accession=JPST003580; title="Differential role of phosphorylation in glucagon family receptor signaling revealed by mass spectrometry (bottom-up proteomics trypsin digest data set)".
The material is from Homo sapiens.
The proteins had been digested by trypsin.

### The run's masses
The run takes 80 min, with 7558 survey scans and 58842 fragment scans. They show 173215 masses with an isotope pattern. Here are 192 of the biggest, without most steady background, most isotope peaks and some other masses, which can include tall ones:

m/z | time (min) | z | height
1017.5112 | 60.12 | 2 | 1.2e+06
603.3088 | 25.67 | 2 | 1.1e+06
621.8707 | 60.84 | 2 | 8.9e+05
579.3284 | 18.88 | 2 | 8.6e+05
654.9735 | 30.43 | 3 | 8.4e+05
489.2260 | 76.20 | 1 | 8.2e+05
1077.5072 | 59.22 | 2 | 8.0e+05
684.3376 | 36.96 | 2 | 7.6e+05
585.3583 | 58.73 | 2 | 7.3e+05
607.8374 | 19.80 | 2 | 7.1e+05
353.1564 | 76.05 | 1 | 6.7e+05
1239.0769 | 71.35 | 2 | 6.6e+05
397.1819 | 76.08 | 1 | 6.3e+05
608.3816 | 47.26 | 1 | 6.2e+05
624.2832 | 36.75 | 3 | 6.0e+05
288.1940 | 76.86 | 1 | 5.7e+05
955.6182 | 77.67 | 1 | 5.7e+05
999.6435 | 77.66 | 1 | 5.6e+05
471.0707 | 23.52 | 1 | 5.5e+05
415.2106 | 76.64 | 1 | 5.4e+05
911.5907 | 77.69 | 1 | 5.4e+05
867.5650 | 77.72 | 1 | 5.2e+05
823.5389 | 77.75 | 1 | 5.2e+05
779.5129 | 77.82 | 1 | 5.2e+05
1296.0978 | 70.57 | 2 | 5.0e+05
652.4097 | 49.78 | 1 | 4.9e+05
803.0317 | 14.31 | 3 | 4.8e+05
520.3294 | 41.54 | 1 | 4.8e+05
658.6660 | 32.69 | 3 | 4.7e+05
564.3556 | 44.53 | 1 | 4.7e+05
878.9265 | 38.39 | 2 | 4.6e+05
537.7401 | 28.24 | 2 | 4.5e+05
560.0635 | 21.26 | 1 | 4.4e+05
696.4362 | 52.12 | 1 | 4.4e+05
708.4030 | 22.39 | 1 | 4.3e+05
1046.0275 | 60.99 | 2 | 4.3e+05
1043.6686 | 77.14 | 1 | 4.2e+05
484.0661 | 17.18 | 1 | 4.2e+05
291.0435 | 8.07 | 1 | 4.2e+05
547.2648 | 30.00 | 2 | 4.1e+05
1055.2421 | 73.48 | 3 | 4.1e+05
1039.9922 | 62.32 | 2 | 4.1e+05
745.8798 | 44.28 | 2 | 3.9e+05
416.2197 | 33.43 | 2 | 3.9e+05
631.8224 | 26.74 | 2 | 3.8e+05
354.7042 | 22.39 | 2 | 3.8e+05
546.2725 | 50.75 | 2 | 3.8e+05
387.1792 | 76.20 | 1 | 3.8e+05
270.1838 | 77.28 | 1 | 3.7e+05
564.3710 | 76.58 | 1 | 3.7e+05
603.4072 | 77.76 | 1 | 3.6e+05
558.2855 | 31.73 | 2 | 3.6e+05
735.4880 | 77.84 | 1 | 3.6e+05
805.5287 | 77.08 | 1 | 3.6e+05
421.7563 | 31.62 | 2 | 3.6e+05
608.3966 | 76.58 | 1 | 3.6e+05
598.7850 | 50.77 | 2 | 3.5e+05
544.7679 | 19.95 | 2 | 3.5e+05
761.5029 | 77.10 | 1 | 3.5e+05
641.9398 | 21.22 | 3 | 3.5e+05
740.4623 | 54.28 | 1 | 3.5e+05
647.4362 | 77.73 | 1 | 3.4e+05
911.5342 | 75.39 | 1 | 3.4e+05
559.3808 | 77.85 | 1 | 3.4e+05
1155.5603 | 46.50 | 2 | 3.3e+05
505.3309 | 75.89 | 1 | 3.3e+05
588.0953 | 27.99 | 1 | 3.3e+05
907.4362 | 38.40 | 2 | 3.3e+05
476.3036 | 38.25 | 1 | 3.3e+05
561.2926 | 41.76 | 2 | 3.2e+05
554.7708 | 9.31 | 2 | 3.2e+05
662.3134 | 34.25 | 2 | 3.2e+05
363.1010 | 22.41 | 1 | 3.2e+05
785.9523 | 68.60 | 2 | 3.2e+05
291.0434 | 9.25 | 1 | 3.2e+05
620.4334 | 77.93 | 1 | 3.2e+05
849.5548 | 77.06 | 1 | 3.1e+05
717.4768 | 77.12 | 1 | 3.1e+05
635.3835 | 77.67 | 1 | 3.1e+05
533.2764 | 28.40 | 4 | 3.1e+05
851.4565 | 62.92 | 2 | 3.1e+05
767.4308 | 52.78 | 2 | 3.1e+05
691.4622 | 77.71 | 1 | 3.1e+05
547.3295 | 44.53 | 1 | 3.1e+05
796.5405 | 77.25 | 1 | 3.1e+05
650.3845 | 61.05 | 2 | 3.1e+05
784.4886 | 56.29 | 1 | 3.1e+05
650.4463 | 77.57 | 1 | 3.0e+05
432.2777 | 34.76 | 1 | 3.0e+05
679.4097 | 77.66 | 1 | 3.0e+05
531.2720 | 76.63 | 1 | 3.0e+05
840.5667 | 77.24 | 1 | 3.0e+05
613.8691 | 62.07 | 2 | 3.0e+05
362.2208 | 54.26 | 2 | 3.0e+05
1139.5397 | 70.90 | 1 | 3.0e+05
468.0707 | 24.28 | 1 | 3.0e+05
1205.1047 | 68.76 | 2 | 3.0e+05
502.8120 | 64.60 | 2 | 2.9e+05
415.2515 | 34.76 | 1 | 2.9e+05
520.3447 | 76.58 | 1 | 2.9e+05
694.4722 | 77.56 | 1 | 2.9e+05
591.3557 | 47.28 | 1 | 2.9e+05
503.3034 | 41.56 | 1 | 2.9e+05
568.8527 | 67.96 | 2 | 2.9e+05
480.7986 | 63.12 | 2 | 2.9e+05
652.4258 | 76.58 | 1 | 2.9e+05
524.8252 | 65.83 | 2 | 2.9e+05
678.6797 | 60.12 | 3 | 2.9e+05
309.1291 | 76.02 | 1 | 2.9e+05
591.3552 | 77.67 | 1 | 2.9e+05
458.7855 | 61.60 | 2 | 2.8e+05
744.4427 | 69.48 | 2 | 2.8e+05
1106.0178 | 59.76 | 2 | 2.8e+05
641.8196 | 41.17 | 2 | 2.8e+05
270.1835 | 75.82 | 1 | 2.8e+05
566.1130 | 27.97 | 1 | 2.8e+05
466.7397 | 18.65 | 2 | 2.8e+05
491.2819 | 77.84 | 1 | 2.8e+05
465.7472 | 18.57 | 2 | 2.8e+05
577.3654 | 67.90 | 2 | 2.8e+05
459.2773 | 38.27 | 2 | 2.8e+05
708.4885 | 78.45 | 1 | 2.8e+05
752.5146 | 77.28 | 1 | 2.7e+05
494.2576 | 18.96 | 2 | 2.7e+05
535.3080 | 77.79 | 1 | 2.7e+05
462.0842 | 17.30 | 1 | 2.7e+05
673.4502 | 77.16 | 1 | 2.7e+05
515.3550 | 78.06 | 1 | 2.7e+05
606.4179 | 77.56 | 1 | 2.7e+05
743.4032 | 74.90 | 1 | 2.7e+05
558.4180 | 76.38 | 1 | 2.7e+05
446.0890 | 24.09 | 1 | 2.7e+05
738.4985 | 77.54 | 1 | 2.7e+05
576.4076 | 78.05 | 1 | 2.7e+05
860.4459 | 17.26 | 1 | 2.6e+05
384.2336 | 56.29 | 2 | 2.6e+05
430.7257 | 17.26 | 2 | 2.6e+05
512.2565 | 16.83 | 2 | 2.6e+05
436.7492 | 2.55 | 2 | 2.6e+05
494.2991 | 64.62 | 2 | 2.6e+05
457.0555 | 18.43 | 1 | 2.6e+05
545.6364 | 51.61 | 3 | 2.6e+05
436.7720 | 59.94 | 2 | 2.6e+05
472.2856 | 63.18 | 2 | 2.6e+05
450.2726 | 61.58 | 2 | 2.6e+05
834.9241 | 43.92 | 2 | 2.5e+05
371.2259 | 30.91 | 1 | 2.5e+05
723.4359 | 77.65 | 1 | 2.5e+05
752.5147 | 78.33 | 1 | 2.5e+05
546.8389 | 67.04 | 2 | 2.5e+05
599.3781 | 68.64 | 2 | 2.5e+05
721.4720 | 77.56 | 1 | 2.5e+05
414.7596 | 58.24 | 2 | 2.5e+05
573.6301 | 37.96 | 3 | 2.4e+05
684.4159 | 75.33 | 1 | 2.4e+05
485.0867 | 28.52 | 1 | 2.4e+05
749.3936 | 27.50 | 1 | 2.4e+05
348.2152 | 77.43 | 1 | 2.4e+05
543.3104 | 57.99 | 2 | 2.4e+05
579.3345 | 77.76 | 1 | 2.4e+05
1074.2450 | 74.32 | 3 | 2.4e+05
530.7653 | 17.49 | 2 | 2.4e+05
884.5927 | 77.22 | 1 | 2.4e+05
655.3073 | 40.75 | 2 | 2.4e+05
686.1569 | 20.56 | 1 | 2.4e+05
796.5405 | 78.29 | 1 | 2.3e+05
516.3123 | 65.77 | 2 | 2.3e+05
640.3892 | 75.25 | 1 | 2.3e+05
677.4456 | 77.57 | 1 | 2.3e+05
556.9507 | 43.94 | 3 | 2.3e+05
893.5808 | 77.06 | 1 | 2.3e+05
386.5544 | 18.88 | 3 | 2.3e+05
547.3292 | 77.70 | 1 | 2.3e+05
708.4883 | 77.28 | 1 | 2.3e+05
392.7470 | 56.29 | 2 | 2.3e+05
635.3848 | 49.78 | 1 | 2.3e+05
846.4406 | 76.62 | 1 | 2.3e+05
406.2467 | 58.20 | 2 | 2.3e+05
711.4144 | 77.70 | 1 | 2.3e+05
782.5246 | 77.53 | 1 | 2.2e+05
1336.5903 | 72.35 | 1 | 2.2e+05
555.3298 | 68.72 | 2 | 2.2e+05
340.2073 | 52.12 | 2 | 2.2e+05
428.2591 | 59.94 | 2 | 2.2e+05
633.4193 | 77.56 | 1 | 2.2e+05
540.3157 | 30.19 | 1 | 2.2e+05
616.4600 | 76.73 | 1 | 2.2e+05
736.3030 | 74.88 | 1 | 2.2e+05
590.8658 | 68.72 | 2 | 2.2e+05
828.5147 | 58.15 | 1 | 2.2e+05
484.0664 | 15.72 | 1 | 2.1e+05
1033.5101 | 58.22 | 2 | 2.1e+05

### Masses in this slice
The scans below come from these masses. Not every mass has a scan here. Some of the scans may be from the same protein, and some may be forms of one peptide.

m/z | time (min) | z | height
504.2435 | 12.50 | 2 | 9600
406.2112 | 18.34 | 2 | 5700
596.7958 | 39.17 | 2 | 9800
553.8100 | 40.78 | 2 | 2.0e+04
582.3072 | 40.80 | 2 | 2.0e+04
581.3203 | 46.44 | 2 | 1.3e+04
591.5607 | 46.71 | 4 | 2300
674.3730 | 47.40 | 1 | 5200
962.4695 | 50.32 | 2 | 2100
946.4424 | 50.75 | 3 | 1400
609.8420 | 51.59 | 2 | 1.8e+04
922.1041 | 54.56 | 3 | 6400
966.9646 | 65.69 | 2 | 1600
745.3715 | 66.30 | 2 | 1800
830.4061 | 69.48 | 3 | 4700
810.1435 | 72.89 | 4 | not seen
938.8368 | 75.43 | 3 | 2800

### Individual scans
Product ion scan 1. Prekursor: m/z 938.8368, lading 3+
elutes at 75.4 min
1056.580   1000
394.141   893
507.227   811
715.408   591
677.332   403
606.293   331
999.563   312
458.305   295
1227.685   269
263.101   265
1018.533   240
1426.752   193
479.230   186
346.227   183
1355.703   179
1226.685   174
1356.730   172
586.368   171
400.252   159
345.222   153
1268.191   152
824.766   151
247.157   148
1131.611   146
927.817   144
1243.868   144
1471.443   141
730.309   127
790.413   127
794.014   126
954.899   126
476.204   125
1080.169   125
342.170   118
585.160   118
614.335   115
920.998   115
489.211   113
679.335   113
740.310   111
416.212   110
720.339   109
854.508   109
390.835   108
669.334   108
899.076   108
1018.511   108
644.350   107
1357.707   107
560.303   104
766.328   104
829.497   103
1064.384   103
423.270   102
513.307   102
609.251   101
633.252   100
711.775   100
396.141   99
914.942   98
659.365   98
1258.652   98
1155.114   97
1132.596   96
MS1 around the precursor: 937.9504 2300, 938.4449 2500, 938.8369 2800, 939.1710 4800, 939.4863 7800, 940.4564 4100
ID: DFMIVALDLLSGLAEGLGGNIEQLVAR
P(correct): 99%
Other contenders: none in contention
What each peak is: 263.101 (b2), 345.222 (y3), 394.141 (b3), 458.305 (y4), 479.230 (a4), 489.211 (b4-H2O), 507.227 (b4), 586.368 (y5), 606.293 (b5), 677.332 (b6), 715.408 (y6), 790.413 (b7), 999.563 (y9), 1018.533 (b9), 1056.580 (y10), 1131.611 (b10), 1226.685 (y12), 1268.191 (y25-NH3^2+), 1355.703 (y13), 1426.752 (y14)

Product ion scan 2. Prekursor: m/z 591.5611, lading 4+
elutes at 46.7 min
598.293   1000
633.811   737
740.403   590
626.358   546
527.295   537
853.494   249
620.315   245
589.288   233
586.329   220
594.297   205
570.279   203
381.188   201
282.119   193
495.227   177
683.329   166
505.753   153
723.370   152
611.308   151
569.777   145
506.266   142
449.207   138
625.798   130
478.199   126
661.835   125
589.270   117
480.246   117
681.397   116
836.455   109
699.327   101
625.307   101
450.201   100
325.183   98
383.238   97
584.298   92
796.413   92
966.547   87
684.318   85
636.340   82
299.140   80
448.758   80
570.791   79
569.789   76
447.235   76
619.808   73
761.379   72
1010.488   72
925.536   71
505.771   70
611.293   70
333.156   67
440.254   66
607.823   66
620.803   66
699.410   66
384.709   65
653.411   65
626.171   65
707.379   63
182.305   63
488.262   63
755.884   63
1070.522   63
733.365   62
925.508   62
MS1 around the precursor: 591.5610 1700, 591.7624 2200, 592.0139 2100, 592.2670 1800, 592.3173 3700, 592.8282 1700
ID: EYRPHLVDQGAMLLNVSGHVK
P(correct): 99%
Other contenders: none in contention
What each peak is: 282.119 (int(SGH)), 333.156 (b5-H2O^2+), 381.188 (int(VSGH)), 383.238 (y3), 440.254 (y4), 449.207 (b3), 505.753 (b8^2+), 527.295 (y5), 569.789 (b9^2+), 589.288 (b10-H2O^2+), 598.293 (b10^2+), 625.307 (b11-NH3^2+), 626.358 (y6), 633.811 (b11^2+), 683.329 (b5), 699.327 (b12^2+), 723.370 (y7-NH3), 740.403 (y7), 755.884 (b13^2+), 796.413 (b6), 836.455 (y8-NH3), 853.494 (y8), 1010.488 (b8)

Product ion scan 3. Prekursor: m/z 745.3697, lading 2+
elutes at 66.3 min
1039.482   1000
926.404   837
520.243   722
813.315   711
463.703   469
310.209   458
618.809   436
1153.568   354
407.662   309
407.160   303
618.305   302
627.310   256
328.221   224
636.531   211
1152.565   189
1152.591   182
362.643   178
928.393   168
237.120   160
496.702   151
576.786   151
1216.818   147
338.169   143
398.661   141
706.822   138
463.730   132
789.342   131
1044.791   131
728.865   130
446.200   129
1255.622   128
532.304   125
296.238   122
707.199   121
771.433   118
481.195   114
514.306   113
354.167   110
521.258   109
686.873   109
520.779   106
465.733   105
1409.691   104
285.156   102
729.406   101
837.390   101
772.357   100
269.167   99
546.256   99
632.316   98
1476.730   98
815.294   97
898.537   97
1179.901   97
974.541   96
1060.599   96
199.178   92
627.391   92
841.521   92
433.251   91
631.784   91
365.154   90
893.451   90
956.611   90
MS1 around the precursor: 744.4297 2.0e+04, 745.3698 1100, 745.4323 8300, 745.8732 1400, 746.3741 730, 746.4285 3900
ID: HEDVC[Carbamidomethyl]TALLITAF
P(correct): 99%
Other contenders: none in contention
What each peak is: 237.120 (y2), 310.209 (int(LIT-H2O)), 328.221 (int(LIT)), 338.169 (y3), 407.160 (b7^2+), 407.662 (b7^2+ M+1), 463.703 (b8^2+), 520.243 (b9^2+), 576.786 (b10^2+), 618.305 (b11-H2O^2+), 618.809 (b11-H2O^2+ M+1), 627.310 (b11^2+), 813.315 (b7), 926.404 (b8), 1039.482 (b9), 1152.565 (b10)

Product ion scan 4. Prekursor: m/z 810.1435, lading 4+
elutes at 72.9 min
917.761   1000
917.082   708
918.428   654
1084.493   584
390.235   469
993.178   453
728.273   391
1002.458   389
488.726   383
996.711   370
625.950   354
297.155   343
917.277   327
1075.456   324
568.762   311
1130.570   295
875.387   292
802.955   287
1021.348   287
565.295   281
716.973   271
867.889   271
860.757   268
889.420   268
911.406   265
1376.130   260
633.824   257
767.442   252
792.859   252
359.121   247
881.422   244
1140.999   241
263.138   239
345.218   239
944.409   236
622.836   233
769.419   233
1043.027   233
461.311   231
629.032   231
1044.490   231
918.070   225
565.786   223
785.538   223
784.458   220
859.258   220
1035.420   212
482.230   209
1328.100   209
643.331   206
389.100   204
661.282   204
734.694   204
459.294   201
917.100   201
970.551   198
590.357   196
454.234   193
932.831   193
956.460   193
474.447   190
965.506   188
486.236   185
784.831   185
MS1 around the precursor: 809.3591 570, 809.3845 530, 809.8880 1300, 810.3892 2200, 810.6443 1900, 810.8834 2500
ID: LLYVPPTWTYEC[Carbamidomethyl]DEDLIHFLYDHLGK
P(correct): 60%
Other contenders: something unlisted (prob. 40%)
What each peak is: 390.235 (b3), 565.295 (y9^2+), 784.458 (b7), 917.100 (y22^3+), 970.551 (b8), 1002.458 (y16^2+)

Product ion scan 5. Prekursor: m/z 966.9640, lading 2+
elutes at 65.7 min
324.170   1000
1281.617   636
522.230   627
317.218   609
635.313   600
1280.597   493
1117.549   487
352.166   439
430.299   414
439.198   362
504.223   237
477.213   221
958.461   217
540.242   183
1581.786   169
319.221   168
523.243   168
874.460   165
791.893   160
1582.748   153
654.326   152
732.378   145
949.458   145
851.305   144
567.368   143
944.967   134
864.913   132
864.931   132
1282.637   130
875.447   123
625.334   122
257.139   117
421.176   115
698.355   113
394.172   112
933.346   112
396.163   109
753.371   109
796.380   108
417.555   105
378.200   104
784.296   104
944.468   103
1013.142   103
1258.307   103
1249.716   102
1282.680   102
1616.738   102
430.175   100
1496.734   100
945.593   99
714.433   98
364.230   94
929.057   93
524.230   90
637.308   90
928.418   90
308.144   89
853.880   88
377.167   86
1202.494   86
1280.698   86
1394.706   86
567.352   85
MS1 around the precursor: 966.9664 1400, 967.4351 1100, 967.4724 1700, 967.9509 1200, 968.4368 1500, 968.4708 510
ID: [Carbamidomethyl]-FFSTLYENC[Carbamidomethyl]FHILGK
P(correct): 90%
Other contenders: none in contention
What each peak is: 317.218 (y3), 324.170 (a2), 352.166 (b2), 378.200 (int(TLY)), 430.299 (y4), 439.198 (b3), 522.230 (b4-H2O), 540.242 (b4), 567.368 (y5), 635.313 (b5-H2O), 714.433 (y6), 864.931 (y14^2+), 874.460 (y7), 958.461 (precursor-NH3^2+), 1117.549 (y9), 1202.494 (b9-NH3), 1280.597 (y10), 1581.786 (y13), 1616.738 (b12)

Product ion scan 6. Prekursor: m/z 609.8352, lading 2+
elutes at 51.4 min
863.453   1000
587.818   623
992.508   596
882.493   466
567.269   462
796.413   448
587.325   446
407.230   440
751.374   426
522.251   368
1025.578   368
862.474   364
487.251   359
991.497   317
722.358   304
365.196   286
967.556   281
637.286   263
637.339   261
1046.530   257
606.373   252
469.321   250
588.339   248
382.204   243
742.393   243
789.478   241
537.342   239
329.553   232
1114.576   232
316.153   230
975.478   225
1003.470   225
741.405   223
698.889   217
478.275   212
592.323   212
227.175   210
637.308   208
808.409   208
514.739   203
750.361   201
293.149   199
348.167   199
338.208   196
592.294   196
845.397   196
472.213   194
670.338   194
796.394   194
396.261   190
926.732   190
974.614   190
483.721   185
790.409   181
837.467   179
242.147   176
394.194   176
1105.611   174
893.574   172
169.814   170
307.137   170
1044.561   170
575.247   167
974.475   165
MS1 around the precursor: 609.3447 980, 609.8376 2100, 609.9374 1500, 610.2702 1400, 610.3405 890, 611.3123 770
ID: H[Carbamidomethyl]GLINFGIYK
P(correct): 25%
Other contenders: [Carbamidomethyl]-HGLINFGIYK (prob. 10%); something unlisted (prob. 65%)
Same sequence; the site is what is uncertain.
What each peak is, assuming the first: 293.149 (y2-NH3), 365.196 (b3), 478.275 (b4), 592.323 (b5), 722.358 (b6-NH3), 741.405 (y6), 796.413 (b7), 837.467 (y7-NH3), 967.556 (y8)

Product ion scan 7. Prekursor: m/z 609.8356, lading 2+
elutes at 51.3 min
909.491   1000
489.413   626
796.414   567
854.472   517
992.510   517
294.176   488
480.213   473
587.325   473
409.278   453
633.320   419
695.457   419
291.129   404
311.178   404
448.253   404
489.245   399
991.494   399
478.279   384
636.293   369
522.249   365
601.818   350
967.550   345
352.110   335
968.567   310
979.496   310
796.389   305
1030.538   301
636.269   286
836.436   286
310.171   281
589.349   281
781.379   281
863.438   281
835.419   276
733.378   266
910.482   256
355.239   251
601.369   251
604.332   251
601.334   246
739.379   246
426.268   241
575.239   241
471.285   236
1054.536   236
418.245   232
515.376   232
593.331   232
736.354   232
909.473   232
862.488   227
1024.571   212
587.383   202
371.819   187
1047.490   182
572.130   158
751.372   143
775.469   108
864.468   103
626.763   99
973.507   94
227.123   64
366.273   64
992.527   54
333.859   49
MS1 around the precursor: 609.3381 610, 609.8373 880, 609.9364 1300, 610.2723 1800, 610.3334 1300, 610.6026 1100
ID: H[Carbamidomethyl]GLINFGIYK
P(correct): 50%
Other contenders: [Carbamidomethyl]-HGLINFGIYK (prob. 35%)
Same sequence; the site is what is uncertain.
What each peak is, assuming the first: 310.171 (y2), 478.279 (b4), 739.379 (b6), 796.414 (b7), 854.472 (y7), 909.491 (b8), 967.550 (y8), 1024.571 (y9), 1054.536 (b9-H2O)

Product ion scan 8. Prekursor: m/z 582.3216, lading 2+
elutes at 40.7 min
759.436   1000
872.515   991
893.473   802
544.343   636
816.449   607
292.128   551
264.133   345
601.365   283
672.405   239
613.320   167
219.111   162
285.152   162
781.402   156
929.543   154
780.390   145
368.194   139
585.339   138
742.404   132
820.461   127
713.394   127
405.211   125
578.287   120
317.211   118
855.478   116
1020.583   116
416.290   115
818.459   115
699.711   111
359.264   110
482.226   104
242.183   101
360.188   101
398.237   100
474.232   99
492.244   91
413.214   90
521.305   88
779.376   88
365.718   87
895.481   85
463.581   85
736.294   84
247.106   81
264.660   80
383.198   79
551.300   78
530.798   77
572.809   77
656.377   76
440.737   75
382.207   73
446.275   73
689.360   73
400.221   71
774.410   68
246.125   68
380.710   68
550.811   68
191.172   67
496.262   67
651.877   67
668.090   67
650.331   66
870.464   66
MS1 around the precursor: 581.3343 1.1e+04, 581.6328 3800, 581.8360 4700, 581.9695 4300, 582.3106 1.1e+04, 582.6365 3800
ID: [Carbamidomethyl]-SFLSQGQVLK
P(correct): 65%
Other contenders: something unlisted (prob. 35%)
What each peak is: 264.133 (a2), 292.128 (b2), 359.264 (y3), 398.237 (int(GQVL)), 405.211 (b3), 413.214 (int(QGQV)), 474.232 (b4-H2O), 492.244 (b4), 544.343 (y5), 672.405 (y6), 742.404 (y7-NH3), 759.436 (y7), 872.515 (y8)

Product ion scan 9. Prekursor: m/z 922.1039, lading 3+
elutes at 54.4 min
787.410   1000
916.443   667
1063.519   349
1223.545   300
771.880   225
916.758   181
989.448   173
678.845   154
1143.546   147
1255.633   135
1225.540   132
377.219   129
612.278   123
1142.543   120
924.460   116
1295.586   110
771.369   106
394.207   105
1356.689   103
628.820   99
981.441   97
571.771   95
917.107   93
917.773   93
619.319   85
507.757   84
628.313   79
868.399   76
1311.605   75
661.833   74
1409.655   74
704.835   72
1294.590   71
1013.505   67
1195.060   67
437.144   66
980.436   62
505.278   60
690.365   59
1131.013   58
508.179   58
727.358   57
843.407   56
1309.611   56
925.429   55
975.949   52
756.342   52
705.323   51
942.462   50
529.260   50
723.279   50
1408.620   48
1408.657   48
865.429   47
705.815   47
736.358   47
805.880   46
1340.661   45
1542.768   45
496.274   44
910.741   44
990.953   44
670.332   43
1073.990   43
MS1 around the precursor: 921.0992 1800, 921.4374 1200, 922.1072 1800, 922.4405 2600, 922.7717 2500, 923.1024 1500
ID: AYHEQLTVAEITNAC[Carbamidomethyl]FEPANQMVK
P(correct): 99%
Other contenders: none in contention
What each peak is: 377.219 (y3), 394.207 (y7^2+), 437.144 (int(C[Carbamidomethyl]FE)), 505.278 (y4), 571.771 (b10^2+), 612.278 (y10^2+), 619.319 (y5), 628.313 (b11^2+), 628.820 (b11^2+ M+1), 670.332 (b12-NH3^2+), 678.845 (b12^2+), 690.365 (y6), 727.358 (b13-NH3^2+), 771.369 (b14^2+), 787.410 (y7), 843.407 (b7), 916.443 (y8), 924.460 (b8-H2O), 925.429 (b8-NH3), 942.462 (b8), 980.436 (b17-H2O^2+), 989.448 (b17^2+), 1013.505 (b9), 1063.519 (y9), 1142.543 (b10), 1143.546 (b10 M+1), 1223.545 (y10), 1255.633 (b11), 1294.590 (y11), 1295.586 (y11 M+1), 1309.611 (b23^2+), 1356.689 (b12), 1408.620 (y12)

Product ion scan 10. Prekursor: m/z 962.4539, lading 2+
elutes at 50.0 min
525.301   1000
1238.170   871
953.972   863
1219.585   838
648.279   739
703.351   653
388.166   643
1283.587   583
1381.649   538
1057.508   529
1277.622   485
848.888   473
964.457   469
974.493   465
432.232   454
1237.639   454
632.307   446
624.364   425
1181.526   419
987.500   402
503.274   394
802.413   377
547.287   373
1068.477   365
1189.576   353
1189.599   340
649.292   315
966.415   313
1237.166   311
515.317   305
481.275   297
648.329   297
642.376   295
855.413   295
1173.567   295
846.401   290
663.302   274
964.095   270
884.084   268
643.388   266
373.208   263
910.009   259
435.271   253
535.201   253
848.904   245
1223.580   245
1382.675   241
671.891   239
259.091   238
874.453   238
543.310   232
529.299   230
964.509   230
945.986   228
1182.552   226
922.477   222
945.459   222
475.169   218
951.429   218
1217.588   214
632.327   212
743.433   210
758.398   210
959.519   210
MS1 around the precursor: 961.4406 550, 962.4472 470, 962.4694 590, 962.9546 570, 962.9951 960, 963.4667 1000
ID: [Carbamidomethyl]-AVC[Carbamidomethyl]M[Oxidation]LSNTTAVAEAWAR
P(correct): 75%
Other contenders: something unlisted (prob. 25%)
What each peak is: 373.208 (int(TTAV)), 388.166 (b3), 432.232 (y3), 503.274 (y4), 535.201 (b4), 632.307 (y5), 648.279 (b5), 703.351 (y6), 802.413 (y7), 848.888 (y15^2+), 974.493 (y9), 1189.599 (y11)

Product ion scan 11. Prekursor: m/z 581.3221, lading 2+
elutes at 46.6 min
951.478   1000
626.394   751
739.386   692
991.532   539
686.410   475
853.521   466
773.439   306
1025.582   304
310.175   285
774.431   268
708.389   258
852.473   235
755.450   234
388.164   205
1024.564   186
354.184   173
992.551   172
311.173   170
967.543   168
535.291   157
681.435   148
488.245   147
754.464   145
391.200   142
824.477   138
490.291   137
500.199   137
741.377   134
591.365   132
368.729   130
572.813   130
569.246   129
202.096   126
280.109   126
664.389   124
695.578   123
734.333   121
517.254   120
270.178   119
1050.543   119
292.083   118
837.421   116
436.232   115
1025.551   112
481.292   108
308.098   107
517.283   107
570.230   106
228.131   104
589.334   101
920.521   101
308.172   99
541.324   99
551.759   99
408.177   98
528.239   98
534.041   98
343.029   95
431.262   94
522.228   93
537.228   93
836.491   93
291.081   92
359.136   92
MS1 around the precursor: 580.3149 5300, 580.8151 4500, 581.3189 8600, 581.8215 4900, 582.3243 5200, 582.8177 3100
ID: HGLINFGIYK
P(correct): 99%
Other contenders: none in contention
What each peak is: 308.172 (b3), 310.175 (y2), 517.283 (b5-H2O), 535.291 (b5), 572.813 (precursor-NH3^2+), 739.386 (b7), 824.477 (a8), 852.473 (b8), 967.543 (y8), 1024.564 (y9)

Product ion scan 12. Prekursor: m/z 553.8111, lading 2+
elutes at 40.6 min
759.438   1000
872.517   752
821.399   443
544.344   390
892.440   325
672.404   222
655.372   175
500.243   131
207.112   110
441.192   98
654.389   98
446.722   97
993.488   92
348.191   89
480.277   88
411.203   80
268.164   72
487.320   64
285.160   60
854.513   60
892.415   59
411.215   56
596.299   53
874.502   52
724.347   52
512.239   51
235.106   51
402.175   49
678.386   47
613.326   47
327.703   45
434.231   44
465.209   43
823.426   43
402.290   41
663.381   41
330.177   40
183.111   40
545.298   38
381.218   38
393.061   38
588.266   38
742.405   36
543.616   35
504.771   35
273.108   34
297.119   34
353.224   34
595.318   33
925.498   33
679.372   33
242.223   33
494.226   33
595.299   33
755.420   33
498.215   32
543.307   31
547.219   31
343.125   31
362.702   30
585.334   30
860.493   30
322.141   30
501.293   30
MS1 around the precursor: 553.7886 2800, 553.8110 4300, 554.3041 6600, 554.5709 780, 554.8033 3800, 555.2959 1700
ID: SFLSQGQVLK
P(correct): 99%
Other contenders: none in contention
What each peak is: 207.112 (a2), 235.106 (b2), 330.177 (b3-H2O), 348.191 (b3), 487.320 (y4), 501.293 (y9-H2O^2+), 544.344 (y5), 545.298 (precursor-NH3^2+), 655.372 (y6-NH3), 672.404 (y6), 742.405 (y7-NH3), 759.438 (y7), 854.513 (y8-H2O), 872.517 (y8)
Further peaks fit a co-eluting peptide: LTAPEDVFSK (2+, m/z 553.79): 480.277 (y4), 724.347 (y6), 821.399 (y7), 892.440 (y8), 993.488 (y9)

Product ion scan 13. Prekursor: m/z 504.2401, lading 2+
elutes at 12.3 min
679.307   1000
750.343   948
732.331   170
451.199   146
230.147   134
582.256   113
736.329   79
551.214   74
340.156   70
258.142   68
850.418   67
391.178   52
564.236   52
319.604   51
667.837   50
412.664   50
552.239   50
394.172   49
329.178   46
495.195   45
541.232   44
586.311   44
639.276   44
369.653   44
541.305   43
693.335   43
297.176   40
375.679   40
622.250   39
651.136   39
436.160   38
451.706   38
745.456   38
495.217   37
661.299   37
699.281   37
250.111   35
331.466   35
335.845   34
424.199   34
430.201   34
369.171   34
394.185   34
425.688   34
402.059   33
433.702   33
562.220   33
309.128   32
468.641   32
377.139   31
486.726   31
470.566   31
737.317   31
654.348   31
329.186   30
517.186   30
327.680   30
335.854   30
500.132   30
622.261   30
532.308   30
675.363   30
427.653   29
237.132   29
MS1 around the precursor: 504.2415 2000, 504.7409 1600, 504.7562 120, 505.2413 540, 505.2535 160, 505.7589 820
ID: no confident match

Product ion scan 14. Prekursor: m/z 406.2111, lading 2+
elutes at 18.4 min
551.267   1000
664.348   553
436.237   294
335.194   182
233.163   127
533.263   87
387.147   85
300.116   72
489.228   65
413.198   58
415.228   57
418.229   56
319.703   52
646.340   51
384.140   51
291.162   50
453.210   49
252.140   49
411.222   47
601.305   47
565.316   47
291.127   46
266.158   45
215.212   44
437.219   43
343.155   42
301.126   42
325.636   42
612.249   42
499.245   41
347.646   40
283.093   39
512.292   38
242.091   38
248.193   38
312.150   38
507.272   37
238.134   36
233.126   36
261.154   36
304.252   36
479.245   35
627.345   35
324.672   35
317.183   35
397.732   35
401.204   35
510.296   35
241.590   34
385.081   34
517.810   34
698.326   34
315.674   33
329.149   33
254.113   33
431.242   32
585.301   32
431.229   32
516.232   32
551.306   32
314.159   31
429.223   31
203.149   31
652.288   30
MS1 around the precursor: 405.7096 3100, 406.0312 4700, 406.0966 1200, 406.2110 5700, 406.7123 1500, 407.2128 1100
ID: FIDTTSK
P(correct): 80%
Other contenders: something unlisted (prob. 20%)
What each peak is: 233.163 (a2), 317.183 (y3-H2O), 335.194 (y3), 418.229 (y4-H2O), 436.237 (y4), 533.263 (y5-H2O), 551.267 (y5), 646.340 (y6-H2O), 664.348 (y6)

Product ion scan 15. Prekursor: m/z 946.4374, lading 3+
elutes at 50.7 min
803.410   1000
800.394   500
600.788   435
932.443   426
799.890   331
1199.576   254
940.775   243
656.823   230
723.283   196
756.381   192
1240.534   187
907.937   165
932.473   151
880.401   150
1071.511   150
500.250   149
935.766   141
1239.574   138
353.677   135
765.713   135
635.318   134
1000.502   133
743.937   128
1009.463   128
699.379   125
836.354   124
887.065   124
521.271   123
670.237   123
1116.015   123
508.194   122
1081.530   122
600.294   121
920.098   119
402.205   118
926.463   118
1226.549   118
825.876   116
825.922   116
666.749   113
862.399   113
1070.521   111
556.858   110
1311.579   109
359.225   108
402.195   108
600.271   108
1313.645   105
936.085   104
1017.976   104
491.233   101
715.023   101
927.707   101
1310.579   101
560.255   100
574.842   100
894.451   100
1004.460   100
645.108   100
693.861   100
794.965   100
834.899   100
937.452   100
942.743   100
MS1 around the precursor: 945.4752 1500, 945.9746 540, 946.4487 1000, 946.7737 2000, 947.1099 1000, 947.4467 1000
ID: no peptide assigned

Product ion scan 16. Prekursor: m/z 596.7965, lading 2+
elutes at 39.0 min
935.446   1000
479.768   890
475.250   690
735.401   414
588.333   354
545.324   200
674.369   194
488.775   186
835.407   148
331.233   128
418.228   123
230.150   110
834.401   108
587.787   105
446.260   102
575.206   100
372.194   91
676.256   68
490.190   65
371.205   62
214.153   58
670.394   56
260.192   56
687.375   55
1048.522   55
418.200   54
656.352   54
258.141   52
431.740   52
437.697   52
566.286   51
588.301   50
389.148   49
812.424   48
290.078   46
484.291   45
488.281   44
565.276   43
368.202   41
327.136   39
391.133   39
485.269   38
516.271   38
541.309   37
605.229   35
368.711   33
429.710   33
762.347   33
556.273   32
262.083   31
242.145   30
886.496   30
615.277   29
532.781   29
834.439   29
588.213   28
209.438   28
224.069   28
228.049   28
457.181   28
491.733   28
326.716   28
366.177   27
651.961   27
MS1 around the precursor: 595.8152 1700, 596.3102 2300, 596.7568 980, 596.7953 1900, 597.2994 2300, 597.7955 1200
ID: [Carbamidomethyl]-VTNM[Oxidation]EVALDK
P(correct): 50%
Other contenders: something unlisted (prob. 50%)
What each peak is: 230.150 (a2), 258.141 (b2), 372.194 (b3), 446.260 (y4), 545.324 (y5), 587.787 (precursor-H2O^2+), 656.352 (y6-H2O), 674.369 (y6), 935.446 (y8)

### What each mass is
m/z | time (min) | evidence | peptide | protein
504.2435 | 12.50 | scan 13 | unknown | -
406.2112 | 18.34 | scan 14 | FIDTTSK (uncertain) | RPL3 (or a close relative), if the peptide is right
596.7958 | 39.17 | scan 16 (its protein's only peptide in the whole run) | [Carbamidomethyl]-VTNM[Oxidation]EVALDK (uncertain) | CCDC158, if the peptide is right (rests on one peptide)
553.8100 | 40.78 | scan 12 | SFLSQGQVLK | ATP5PO
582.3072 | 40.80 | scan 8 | [Carbamidomethyl]-SFLSQGQVLK (uncertain) | ATP5PO, if the peptide is right
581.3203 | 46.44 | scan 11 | HGLINFGIYK | KDM1A
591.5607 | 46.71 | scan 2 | EYRPHLVDQGAMLLNVSGHVK | TGM1
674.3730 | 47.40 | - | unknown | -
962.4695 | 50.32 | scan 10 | [Carbamidomethyl]-AVC[Carbamidomethyl]M[Oxidation]LSNTTAVAEAWAR (uncertain) | TUBA1C, if the peptide is right
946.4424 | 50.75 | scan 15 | unknown | -
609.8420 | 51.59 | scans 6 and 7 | H[Carbamidomethyl]GLINFGIYK (site uncertain) | KDM1A
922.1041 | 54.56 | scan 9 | AYHEQLTVAEITNAC[Carbamidomethyl]FEPANQMVK | TUBA1C
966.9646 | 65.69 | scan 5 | [Carbamidomethyl]-FFSTLYENC[Carbamidomethyl]FHILGK | XPO5
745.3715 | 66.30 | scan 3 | HEDVC[Carbamidomethyl]TALLITAF | XPO5
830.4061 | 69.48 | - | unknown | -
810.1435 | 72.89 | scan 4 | LLYVPPTWTYEC[Carbamidomethyl]DEDLIHFLYDHLGK (uncertain) | HECTD3, if the peptide is right
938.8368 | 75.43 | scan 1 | DFMIVALDLLSGLAEGLGGNIEQLVAR | TNPO1

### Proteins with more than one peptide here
- Scans 3 and 5: 2 peptides of Exportin-5 (XPO5, Q9HAV4). These scans cover residues 839-853 and 1021-1033 of its 1204 residues.